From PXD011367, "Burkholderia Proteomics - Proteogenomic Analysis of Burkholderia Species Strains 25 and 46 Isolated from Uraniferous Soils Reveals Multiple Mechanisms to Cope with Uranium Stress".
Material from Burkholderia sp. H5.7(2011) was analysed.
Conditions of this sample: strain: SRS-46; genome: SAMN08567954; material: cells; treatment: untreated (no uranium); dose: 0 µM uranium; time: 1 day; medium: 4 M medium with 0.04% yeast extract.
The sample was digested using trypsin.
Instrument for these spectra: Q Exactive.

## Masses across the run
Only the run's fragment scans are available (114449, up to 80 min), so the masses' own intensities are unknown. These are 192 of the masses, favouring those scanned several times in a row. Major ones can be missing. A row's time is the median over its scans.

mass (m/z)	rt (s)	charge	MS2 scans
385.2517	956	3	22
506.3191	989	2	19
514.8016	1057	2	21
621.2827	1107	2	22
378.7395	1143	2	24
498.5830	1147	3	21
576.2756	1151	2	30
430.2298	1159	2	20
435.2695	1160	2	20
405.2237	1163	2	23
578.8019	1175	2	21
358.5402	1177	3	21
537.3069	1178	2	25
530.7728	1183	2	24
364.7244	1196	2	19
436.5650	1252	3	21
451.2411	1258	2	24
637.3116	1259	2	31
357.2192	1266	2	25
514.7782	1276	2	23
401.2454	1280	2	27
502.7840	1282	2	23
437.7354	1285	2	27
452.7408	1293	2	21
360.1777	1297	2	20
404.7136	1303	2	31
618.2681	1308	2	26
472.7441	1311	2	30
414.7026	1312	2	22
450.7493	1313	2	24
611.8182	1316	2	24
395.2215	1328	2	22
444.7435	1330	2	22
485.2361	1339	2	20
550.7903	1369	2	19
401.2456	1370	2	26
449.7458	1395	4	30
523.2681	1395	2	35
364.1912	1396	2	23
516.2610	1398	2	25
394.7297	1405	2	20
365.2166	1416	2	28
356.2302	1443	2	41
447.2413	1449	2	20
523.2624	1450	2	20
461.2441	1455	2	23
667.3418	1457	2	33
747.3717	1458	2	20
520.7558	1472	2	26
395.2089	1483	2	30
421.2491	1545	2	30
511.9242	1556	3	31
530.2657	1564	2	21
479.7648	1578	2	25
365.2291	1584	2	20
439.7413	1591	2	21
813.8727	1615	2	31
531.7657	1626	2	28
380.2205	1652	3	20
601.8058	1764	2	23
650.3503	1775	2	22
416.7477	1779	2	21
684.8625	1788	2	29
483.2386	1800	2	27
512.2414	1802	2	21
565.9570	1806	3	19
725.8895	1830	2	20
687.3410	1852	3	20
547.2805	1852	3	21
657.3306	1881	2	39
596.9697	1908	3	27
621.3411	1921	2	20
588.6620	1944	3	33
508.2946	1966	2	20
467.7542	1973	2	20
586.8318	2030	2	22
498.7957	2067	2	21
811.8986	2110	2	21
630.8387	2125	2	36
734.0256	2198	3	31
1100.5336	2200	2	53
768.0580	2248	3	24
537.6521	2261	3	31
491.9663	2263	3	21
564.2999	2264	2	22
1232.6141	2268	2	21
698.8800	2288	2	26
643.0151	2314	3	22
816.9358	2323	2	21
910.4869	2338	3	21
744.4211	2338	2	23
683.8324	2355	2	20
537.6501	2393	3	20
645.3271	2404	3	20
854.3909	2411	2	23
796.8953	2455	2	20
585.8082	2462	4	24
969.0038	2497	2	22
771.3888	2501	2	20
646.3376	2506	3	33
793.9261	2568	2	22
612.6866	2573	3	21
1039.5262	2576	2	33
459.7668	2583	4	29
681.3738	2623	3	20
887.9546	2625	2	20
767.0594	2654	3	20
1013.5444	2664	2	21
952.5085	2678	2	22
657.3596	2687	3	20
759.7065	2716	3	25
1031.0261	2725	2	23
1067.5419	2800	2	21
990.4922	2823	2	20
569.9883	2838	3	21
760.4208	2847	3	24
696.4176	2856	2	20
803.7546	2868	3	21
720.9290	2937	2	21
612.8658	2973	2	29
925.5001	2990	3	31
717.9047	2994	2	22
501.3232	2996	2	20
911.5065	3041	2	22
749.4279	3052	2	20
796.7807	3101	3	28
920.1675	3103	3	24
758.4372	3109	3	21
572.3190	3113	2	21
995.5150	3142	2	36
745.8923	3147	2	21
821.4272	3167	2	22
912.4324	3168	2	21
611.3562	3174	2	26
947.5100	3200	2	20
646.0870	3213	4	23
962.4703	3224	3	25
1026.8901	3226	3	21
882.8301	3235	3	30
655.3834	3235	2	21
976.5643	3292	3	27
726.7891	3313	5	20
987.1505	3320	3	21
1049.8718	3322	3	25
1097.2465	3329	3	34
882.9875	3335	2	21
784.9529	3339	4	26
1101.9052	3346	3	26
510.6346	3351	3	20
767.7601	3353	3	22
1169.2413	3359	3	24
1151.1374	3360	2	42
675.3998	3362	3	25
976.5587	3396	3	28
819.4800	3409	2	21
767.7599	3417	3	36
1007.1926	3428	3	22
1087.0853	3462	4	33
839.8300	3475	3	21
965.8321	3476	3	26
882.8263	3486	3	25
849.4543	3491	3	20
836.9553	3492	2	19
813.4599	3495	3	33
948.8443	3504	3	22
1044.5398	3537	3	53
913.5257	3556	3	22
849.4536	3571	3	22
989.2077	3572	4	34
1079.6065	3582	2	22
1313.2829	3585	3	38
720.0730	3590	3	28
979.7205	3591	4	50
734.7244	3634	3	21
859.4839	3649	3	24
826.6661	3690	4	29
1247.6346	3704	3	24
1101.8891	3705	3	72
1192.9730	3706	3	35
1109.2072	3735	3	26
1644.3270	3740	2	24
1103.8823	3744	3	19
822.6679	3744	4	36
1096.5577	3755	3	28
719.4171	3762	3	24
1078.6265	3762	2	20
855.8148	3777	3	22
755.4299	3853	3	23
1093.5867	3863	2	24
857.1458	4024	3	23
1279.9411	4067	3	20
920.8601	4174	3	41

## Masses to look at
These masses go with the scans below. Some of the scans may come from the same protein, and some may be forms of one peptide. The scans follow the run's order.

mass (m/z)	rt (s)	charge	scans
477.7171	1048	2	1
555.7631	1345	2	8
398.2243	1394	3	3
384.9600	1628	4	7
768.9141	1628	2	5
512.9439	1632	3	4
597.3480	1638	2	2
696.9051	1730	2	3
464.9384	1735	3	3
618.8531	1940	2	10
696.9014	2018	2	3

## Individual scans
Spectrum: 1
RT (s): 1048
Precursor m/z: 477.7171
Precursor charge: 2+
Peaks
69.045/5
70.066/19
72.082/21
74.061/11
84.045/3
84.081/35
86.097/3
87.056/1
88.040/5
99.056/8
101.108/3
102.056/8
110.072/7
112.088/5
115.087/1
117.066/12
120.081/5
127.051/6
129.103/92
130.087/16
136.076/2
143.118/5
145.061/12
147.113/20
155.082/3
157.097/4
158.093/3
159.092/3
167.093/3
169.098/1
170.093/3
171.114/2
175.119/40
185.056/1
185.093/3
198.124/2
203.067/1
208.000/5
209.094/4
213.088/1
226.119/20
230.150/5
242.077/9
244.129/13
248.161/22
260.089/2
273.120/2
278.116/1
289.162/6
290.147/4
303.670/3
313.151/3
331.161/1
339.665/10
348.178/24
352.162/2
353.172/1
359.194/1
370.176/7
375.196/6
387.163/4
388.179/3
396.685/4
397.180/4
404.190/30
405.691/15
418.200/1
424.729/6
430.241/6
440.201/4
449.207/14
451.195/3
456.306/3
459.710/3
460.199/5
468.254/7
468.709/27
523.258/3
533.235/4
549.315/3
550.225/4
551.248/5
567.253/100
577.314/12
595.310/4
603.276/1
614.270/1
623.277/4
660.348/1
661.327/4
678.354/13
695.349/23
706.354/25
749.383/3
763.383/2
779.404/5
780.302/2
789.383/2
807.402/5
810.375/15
Suggested sequence: GSDKYNDR
Assignment confidence: confident
Annotated peaks: 84.081 immonium K-NH3, 87.056 immonium N, 88.040 immonium D, 101.108 immonium K, 112.088 immonium R-NH3, 117.066 a2, 127.051 b2-H2O, 136.076 immonium Y, 145.061 b2, 158.093 y1-NH3, 175.119 y1, 185.056 int. SD-H2O, 203.067 int. SD, 242.077 b3-H2O, 244.129 int. DK, 260.089 b3, 273.120 y2-NH3, 278.116 int. YN, 290.147 y2, 313.151 int. SDK-H2O, 331.161 int. SDK, 339.665 y5-NH3(2+), 348.178 y5(2+), 370.176 b4-H2O, 387.163 y3-NH3, 388.179 b4, 396.685 y6-H2O(2+), 397.180 y6-NH3(2+), 404.190 y3, 405.691 y6(2+), 440.201 y7-H2O(2+), 449.207 y7(2+), 468.709 precursor-H2O(2+), 533.235 b5-H2O, 550.225 y4-NH3, 551.248 b5, 567.253 y4, 695.349 y5, 810.375 y6

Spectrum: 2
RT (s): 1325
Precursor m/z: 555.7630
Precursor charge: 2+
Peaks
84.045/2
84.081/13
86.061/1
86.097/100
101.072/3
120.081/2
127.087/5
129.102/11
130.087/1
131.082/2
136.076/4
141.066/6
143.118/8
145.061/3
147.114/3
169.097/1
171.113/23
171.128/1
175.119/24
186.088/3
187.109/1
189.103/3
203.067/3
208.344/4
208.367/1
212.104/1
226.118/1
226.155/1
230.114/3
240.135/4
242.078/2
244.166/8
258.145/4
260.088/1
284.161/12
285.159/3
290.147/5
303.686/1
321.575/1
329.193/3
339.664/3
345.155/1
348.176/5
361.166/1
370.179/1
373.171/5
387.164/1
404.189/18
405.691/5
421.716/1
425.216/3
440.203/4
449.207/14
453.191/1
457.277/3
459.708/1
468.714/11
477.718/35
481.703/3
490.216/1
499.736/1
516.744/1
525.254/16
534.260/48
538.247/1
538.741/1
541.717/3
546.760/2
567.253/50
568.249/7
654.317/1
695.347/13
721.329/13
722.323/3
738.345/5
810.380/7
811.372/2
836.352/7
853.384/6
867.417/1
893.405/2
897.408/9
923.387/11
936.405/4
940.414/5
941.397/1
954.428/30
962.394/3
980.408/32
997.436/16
Suggested sequence: unknown

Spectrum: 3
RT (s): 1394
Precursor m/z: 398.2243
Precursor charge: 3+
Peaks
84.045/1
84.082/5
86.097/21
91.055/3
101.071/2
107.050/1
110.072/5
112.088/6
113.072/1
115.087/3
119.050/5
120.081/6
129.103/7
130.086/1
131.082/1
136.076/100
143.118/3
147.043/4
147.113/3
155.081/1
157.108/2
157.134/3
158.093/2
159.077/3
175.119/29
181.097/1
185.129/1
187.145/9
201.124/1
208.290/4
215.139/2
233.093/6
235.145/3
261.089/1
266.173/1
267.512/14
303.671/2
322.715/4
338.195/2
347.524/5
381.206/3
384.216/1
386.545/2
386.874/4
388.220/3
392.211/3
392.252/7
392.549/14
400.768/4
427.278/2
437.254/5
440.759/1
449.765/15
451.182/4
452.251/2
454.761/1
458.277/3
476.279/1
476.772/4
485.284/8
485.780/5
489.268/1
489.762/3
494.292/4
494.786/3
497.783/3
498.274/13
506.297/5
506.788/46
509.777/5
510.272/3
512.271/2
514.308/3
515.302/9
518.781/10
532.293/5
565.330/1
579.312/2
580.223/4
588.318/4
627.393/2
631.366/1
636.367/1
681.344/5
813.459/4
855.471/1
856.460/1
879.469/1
Suggested sequence: YNDRLSLRR
Assignment confidence: confident
Annotated peaks: 86.097 immonium L/I, 112.088 immonium R-NH3, 136.076 immonium Y, 157.108 y1-H2O, 158.093 y1-NH3, 175.119 y1, 201.124 int. LS, 261.089 b2-NH3, 266.173 y4(2+), 267.512 y6(3+), 322.715 y5(2+), 392.252 y6-NH3(2+), 392.549 precursor-NH3(3+), 400.768 y6(2+), 427.278 y3-NH3, 449.765 y7-NH3(2+), 458.277 y7(2+), 506.297 y8-H2O(2+), 506.788 y8-NH3(2+), 509.777 b8(2+), 514.308 y4-NH3, 515.302 y8(2+), 627.393 y5-NH3

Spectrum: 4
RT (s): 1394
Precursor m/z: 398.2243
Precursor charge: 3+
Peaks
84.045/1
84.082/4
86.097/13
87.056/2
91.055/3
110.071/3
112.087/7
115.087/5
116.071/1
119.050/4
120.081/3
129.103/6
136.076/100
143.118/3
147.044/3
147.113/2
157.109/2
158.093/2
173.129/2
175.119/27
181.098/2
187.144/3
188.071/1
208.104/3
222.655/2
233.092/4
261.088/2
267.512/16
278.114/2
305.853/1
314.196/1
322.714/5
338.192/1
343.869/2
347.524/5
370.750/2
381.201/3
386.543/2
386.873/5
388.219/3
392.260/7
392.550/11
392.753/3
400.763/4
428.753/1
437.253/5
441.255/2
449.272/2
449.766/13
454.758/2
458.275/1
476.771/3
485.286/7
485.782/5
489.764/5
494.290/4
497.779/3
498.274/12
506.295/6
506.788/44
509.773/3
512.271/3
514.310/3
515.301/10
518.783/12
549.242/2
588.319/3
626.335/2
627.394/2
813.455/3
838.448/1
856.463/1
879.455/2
The same precursor as scan 3 and at about the same time. The peaks in common include scan 3's b8(2+), y1, y5(2+), y6(2+), y6(3+), y7(2+) and y8(2+).
Suggested sequence: YNDRLSLRR
Assignment confidence: confident
Annotated peaks: 86.097 immonium L/I, 87.056 immonium N, 112.087 immonium R-NH3, 136.076 immonium Y, 157.109 y1-H2O, 158.093 y1-NH3, 175.119 y1, 222.655 y3(2+), 261.088 b2-NH3, 267.512 y6(3+), 278.114 b2, 305.853 y7(3+), 314.196 y2-NH3, 322.714 y5(2+), 343.869 y8(3+), 392.550 precursor-NH3(3+), 400.763 y6(2+), 449.272 y7-H2O(2+), 449.766 y7-NH3(2+), 458.275 y7(2+), 506.295 y8-H2O(2+), 506.788 y8-NH3(2+), 509.773 b8(2+), 514.310 y4-NH3, 515.301 y8(2+), 549.242 b4, 627.394 y5-NH3

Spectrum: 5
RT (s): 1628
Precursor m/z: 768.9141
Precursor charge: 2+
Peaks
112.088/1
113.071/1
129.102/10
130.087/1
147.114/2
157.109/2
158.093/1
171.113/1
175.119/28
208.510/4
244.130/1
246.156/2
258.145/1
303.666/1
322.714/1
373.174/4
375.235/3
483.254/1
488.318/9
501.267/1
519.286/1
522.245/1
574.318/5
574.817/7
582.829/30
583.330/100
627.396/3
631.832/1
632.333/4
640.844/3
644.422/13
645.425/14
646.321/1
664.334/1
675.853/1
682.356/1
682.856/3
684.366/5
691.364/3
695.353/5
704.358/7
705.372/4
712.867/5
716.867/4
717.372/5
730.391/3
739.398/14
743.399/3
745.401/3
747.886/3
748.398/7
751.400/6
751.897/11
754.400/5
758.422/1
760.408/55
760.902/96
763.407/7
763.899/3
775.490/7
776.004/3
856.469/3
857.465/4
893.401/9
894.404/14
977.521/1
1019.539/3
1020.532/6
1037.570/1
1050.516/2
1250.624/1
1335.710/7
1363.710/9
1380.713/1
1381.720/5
Suggested sequence: IGSDKYNDRLSLR
Assignment confidence: confident
Annotated peaks: 112.088 immonium R-NH3, 157.109 y1-H2O, 158.093 y1-NH3, 171.113 b2, 175.119 y1, 258.145 b3, 373.174 b4, 375.235 y3, 483.254 b5-H2O, 488.318 y4, 501.267 b5, 574.318 y9-NH3(2+), 574.817 y9-NH3(2+) 13C, 582.829 y9(2+), 627.396 y5-NH3, 631.832 y10-NH3(2+), 644.422 y5, 646.321 b6-H2O, 664.334 b6, 856.469 y7-NH3, 893.401 b8, 1019.539 y8-NH3

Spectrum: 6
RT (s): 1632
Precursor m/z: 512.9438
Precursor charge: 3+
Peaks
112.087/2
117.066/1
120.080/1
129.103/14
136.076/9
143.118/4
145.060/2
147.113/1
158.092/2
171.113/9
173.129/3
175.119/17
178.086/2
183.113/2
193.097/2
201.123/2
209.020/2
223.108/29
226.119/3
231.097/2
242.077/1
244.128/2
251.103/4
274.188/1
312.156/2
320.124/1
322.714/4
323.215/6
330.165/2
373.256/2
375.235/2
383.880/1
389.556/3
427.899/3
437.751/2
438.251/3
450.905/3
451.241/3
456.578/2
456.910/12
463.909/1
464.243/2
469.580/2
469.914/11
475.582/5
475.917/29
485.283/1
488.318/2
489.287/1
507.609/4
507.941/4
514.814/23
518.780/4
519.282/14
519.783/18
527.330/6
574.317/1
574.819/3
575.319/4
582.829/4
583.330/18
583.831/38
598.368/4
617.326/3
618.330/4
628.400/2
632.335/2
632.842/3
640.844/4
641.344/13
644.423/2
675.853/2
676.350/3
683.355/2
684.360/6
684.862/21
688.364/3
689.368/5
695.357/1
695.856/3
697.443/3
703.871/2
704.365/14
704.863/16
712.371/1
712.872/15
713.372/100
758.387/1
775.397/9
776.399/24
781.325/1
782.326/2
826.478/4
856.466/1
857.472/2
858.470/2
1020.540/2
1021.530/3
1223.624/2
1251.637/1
The same neutral mass as scan 5, in a different charge state and at about the same time. The peaks in common include scan 5's b2, y1, y3, y4, y5 and y9(2+).
Suggested sequence: IGSDKYNDRLSLR
Assignment confidence: fairly confident
Annotated peaks: 112.087 immonium R-NH3, 136.076 immonium Y, 143.118 a2, 158.092 y1-NH3, 171.113 b2, 175.119 y1, 322.714 y5(2+), 375.235 y3, 488.318 y4, 518.780 y8(2+), 574.317 y9-NH3(2+), 582.829 y9(2+), 644.423 y5, 712.371 y12(2+), 856.466 y7-NH3
Probably co-isolated: SYSAEDVVR (2+, m/z 513.25): 251.103 b2, 274.188 y2, 373.256 y3, 617.326 y5, 688.364 y6, 775.397 y7

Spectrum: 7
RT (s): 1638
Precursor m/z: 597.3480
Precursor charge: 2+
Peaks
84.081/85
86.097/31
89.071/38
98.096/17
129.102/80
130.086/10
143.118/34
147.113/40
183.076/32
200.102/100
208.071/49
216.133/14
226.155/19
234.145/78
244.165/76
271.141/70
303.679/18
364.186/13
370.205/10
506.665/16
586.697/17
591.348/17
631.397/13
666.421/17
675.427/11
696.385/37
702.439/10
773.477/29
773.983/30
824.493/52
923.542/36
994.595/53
Suggested sequence: AQAVKSYLVSK
Assignment confidence: confident
Annotated peaks: 84.081 immonium K-NH3, 86.097 immonium L/I, 129.102 y1-H2O, 130.086 y1-NH3, 147.113 y1, 183.076 b2-NH3, 200.102 b2, 216.133 y2-H2O, 234.145 y2, 271.141 b3, 364.186 int. SYL, 370.205 b4, 591.348 y5-H2O, 696.385 y6, 824.493 y7, 923.542 y8, 994.595 y9

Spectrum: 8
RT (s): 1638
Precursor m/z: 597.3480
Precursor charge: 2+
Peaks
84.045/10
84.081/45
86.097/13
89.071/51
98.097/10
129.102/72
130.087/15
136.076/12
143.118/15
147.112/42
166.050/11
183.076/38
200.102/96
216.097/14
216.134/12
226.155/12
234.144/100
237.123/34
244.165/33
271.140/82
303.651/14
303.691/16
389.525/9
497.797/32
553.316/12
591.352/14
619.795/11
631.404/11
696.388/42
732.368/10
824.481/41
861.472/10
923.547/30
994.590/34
The same precursor as scan 7 and at about the same time. The peaks in common include that scan's b2, b3, y1, y2, y6, y7, y8 and y9.
Suggested sequence: AQAVKSYLVSK
Assignment confidence: confident
Annotated peaks: 84.045 immonium Q-NH3, 84.081 immonium K-NH3, 86.097 immonium L/I, 129.102 y1-H2O, 130.087 y1-NH3, 136.076 immonium Y, 147.112 y1, 183.076 b2-NH3, 200.102 b2, 216.134 y2-H2O, 234.144 y2, 271.140 b3, 497.797 y9(2+), 553.316 y10-NH3(2+), 591.352 y5-H2O, 696.388 y6, 824.481 y7, 861.472 b8, 923.547 y8, 994.590 y9

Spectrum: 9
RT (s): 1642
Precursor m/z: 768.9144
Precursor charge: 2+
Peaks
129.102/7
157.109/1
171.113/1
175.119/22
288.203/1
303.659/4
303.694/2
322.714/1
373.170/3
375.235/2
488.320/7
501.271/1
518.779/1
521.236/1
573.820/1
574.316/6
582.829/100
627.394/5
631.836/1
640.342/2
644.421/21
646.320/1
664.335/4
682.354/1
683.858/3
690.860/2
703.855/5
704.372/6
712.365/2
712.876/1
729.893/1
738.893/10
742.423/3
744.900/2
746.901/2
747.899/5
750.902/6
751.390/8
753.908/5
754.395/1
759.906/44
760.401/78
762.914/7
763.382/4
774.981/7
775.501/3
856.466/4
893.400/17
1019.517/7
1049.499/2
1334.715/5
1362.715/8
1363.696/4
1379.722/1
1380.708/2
The same precursor as scan 5 and at about the same time. The peaks in common include that scan's b5, b6, b8, y1, y3, y4, y5 and y9(2+).
Suggested sequence: IGSDKYNDRLSLR
Assignment confidence: confident
Annotated peaks: 157.109 y1-H2O, 171.113 b2, 175.119 y1, 288.203 y2, 373.170 b4, 375.235 y3, 488.320 y4, 501.271 b5, 518.779 y8(2+), 521.236 int. DKYN, 573.820 y9-H2O(2+), 574.316 y9-NH3(2+), 582.829 y9(2+), 627.394 y5-NH3, 640.342 y10(2+), 644.421 y5, 646.320 b6-H2O, 664.335 b6, 683.858 y11(2+), 703.855 y12-NH3(2+), 712.365 y12(2+), 742.423 y6-NH3, 759.906 precursor-H2O(2+), 760.401 precursor-NH3(2+), 856.466 y7-NH3, 893.400 b8, 1049.499 b9, 1334.715 a12, 1362.715 b12

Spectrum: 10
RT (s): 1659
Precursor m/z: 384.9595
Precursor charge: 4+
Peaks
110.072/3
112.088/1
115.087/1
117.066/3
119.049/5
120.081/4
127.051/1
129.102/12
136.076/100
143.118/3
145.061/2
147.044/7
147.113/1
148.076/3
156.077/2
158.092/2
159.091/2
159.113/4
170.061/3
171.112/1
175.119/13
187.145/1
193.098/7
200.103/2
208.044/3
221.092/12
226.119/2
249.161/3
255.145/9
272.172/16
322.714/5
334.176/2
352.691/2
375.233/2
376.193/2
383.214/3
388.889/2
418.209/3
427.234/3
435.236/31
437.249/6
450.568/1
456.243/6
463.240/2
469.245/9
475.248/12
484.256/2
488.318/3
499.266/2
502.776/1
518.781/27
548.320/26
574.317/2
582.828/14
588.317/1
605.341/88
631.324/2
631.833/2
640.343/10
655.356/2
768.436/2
The same neutral mass as scan 6, at another charge and at about the same time. Recurring here: that scan's b2, y1, y3, y4, y5(2+), y8(2+) and y9(2+).
Suggested sequence: IGSDKYNDRLSLR
Assignment confidence: confident
Annotated peaks: 112.088 immonium R-NH3, 117.066 int. GS-CO, 127.051 int. GS-H2O, 136.076 immonium Y, 143.118 a2, 145.061 int. GS, 158.092 y1-NH3, 171.112 b2, 175.119 y1, 322.714 y5(2+), 375.233 y3, 388.889 y9(3+), 427.234 y10(3+), 437.249 y7(2+), 456.243 y11(3+), 475.248 y12(3+), 488.318 y4, 499.266 int. NDRL, 518.781 y8(2+), 574.317 y9-NH3(2+), 582.828 y9(2+), 631.833 y10-NH3(2+), 640.343 y10(2+)

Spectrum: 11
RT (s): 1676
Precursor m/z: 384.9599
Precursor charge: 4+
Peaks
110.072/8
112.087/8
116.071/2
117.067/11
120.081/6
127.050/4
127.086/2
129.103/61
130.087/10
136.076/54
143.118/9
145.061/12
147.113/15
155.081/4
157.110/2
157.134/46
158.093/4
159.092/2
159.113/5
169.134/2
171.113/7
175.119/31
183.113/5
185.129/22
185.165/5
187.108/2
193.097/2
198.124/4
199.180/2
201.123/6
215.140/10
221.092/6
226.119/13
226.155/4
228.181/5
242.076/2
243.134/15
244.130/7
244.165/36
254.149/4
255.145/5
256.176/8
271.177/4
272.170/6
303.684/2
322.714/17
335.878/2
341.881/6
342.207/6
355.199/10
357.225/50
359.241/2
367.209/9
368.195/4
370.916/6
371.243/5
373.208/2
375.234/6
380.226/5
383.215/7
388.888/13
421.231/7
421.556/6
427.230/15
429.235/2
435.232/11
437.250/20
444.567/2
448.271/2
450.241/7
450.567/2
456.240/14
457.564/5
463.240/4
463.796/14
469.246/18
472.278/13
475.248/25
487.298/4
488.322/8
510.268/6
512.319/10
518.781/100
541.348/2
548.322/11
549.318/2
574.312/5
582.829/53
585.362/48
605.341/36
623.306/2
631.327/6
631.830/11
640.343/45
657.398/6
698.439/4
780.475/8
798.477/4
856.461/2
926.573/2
Same neutral mass as scan 6, at another charge. Recurring here: scan 6's b2, y1, y3, y4, y5(2+), y8(2+) and y9(2+).
Suggested sequence: IGSDKYNDRLSLR
Assignment confidence: confident
Annotated peaks: 112.087 immonium R-NH3, 117.067 int. GS-CO, 127.050 int. GS-H2O, 136.076 immonium Y, 143.118 a2, 145.061 int. GS, 157.110 y1-H2O, 158.093 y1-NH3, 171.113 b2, 175.119 y1, 183.113 int. LS-H2O, 201.123 int. LS, 244.130 int. DK, 271.177 y2-NH3, 322.714 y5(2+), 357.225 y3-H2O, 375.234 y3, 380.226 y6(2+), 388.888 y9(3+), 427.230 y10(3+), 437.250 y7(2+), 456.240 y11(3+), 475.248 y12(3+), 488.322 y4, 510.268 y8-NH3(2+), 518.781 y8(2+), 574.312 y9-NH3(2+), 582.829 y9(2+), 631.830 y10-NH3(2+), 640.343 y10(2+), 856.461 y7-NH3

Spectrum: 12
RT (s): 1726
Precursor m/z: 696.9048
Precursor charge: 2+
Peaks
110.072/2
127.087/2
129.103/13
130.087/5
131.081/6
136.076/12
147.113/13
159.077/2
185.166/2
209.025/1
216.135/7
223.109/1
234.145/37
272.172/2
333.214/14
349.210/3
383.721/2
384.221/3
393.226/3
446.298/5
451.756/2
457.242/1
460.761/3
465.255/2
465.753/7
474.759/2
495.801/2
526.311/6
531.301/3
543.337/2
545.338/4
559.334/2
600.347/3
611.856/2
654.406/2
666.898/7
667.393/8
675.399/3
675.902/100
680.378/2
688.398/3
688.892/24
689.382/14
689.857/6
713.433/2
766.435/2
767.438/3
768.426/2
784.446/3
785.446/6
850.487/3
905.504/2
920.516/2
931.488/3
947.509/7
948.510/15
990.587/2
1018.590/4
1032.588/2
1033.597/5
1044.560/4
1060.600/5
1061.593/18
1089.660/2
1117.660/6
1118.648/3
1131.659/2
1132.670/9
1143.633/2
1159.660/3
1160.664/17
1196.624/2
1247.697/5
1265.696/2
Compared with scan 8, the neutral mass is about 199.11 Da heavier. Recurring here: scan 8's y1 and y2. Moved by the same mass: that scan's b8 to 1060.600 (b9 here).
Suggested sequence: RAQAVK[Carbamyl]SYLVSK
Assignment confidence: fairly confident
Annotated peaks: 129.103 y1-H2O, 130.087 y1-NH3, 136.076 immonium Y, 147.113 y1, 216.135 y2-H2O, 234.145 y2, 333.214 y3, 349.210 b6(2+), 383.721 b7-H2O(2+), 446.298 y4, 465.255 b8-H2O(2+), 526.311 b5, 766.435 b7-H2O, 784.446 b7, 947.509 b8, 1060.600 b9, 1131.659 a10, 1159.660 b10

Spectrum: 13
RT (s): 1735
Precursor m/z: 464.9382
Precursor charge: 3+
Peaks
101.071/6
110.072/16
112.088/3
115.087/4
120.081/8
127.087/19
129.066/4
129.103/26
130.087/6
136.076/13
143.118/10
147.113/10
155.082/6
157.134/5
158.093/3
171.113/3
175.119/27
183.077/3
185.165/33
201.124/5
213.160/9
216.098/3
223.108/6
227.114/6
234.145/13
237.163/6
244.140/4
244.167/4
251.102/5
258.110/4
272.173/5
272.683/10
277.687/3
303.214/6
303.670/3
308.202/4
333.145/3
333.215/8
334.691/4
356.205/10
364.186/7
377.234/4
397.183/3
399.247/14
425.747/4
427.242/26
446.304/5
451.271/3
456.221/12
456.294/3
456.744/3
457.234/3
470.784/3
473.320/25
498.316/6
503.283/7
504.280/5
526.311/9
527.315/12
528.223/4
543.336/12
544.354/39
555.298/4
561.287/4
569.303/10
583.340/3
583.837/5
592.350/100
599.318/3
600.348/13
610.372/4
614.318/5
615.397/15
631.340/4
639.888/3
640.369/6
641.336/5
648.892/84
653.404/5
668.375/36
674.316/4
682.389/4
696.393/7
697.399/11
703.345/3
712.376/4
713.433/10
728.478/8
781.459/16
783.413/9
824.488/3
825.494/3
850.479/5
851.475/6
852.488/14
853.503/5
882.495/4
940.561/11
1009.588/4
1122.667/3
Suggested sequence: RAQAVK[Carbamyl]SYLVSK
Assignment confidence: tentative
Annotated peaks: 101.071 immonium Q, 112.088 immonium R-NH3, 129.103 y1-H2O, 130.087 y1-NH3, 136.076 immonium Y, 147.113 y1, 234.145 y2, 333.215 y3, 356.205 b3, 399.247 a4, 427.242 b4, 498.316 a5, 526.311 b5, 583.340 y10(2+), 696.393 y6

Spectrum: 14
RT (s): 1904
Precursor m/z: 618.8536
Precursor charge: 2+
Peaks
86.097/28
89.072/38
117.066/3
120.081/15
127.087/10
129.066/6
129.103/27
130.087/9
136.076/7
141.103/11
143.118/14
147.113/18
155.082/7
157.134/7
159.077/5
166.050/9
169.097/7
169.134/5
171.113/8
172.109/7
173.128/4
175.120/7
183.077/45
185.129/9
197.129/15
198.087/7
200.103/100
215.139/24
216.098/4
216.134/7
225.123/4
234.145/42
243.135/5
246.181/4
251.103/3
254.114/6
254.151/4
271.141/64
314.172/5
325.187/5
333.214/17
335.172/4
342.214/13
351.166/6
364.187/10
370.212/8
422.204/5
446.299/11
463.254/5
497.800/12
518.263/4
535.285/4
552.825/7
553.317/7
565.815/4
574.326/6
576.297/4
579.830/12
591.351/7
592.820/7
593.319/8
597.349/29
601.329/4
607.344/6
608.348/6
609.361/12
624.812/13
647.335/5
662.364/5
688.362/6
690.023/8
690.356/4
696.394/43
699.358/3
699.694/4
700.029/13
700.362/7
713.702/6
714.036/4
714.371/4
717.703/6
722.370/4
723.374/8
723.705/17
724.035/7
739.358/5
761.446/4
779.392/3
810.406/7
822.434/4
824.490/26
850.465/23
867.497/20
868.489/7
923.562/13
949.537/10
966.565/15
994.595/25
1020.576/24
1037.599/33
Relative to scan 7, this peptide measures about 43.01 Da heavier. Recurring here: that scan's b2, b3, b4, y1, y2 and y6. Moved by the same mass: scan 7's y7 to 867.497, y8 to 966.565, y9 to 1037.599.
Suggested sequence: AQAVK[Carbamyl]SYLVSK
Assignment confidence: fairly confident
Annotated peaks: 86.097 immonium L/I, 129.103 y1-H2O, 130.087 y1-NH3, 136.076 immonium Y, 143.118 int. AV-CO, 147.113 y1, 171.113 int. AV, 172.109 a2, 183.077 b2-NH3, 200.103 b2, 216.134 y2-H2O, 234.145 y2, 251.103 int. SY, 254.114 b3-NH3, 271.141 b3, 333.214 y3, 342.214 a4, 364.187 int. SYL, 370.212 b4, 422.204 int. K[Carbamyl]SY, 446.299 y4, 463.254 int. SYLV, 535.285 int. K[Carbamyl]SYL, 574.326 y10-H2O(2+), 591.351 y5-H2O, 609.361 y5, 696.394 y6, 850.465 y7-NH3, 867.497 y7, 949.537 y8-NH3, 966.565 y8, 1020.576 y9-NH3, 1037.599 y9

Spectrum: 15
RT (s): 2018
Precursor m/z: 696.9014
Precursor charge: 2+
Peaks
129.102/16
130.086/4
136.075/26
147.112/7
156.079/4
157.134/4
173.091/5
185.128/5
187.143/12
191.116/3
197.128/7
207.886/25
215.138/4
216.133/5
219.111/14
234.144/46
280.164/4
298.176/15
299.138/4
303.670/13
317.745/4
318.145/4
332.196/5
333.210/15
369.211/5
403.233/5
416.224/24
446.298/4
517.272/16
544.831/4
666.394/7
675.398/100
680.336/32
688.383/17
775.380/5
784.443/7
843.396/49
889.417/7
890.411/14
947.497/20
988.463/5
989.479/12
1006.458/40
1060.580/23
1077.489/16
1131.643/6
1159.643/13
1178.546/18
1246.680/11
Suggested sequence: RAQAVK[Carbamyl]SYLVSK
Assignment confidence: tentative
Annotated peaks: 129.102 y1-H2O, 130.086 y1-NH3, 136.075 immonium Y, 147.112 y1, 216.133 y2-H2O, 234.144 y2, 333.210 y3, 446.298 y4, 688.383 precursor-NH3(2+), 784.443 b7, 947.497 b8, 1060.580 b9, 1159.643 b10, 1246.680 b11

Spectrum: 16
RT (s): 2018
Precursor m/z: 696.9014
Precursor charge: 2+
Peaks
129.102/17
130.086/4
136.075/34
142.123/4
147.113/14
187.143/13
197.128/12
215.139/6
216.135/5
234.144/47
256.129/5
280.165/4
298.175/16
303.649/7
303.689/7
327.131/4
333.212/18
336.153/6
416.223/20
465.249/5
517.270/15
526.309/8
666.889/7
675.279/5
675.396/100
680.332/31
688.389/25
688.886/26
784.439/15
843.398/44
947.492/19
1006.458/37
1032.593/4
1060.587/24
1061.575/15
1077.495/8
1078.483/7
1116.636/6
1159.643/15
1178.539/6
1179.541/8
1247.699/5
Same precursor as scan 12, but 5 min later. Shared peaks include scan 12's b5, b7, b9, y1, y2 and y3.
Suggested sequence: RAQAVK[Carbamyl]SYLVSK
Assignment confidence: fairly confident
Annotated peaks: 129.102 y1-H2O, 130.086 y1-NH3, 136.075 immonium Y, 147.113 y1, 216.135 y2-H2O, 234.144 y2, 333.212 y3, 465.249 b8-H2O(2+), 526.309 b5, 688.389 precursor-NH3(2+), 688.886 precursor-NH3(2+) 13C, 784.439 b7, 1032.593 a9, 1060.587 b9

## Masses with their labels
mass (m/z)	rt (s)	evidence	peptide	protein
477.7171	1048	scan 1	GSDKYNDR	OmpA-like domain-containing protein (A0AAW3NJX5)
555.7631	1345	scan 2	unknown	-
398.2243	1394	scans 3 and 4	YNDRLSLRR	OmpA-like domain-containing protein (A0AAW3NJX5)
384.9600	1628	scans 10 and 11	IGSDKYNDRLSLR	OmpA-like domain-containing protein (A0AAW3NJX5)
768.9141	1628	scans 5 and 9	IGSDKYNDRLSLR	OmpA-like domain-containing protein (A0AAW3NJX5)
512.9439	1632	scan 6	IGSDKYNDRLSLR	OmpA-like domain-containing protein (A0AAW3NJX5)
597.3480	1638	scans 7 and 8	AQAVKSYLVSK	OmpA-like domain-containing protein (A0AAW3NJX5)
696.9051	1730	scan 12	RAQAVK[Carbamyl]SYLVSK	OmpA-like domain-containing protein (A0AAW3NJX5)
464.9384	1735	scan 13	RAQAVK[Carbamyl]SYLVSK (only a guess)	OmpA-like domain-containing protein (A0AAW3NJX5), if the peptide is right
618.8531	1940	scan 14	AQAVK[Carbamyl]SYLVSK	OmpA-like domain-containing protein (A0AAW3NJX5)
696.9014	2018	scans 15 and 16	RAQAVK[Carbamyl]SYLVSK	OmpA-like domain-containing protein (A0AAW3NJX5)

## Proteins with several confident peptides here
- Scans 1, 3, 4, 5, 6, 7, 8, 9, 10, 11, 12, 14 and 16: 5 peptides of OmpA-like domain-containing protein (WK53_21615, A0AAW3NJX5, Burkholderia ubonensis). These scans cover residues 141-165 of its 223 residues. Scans 13 and 15 may belong here too.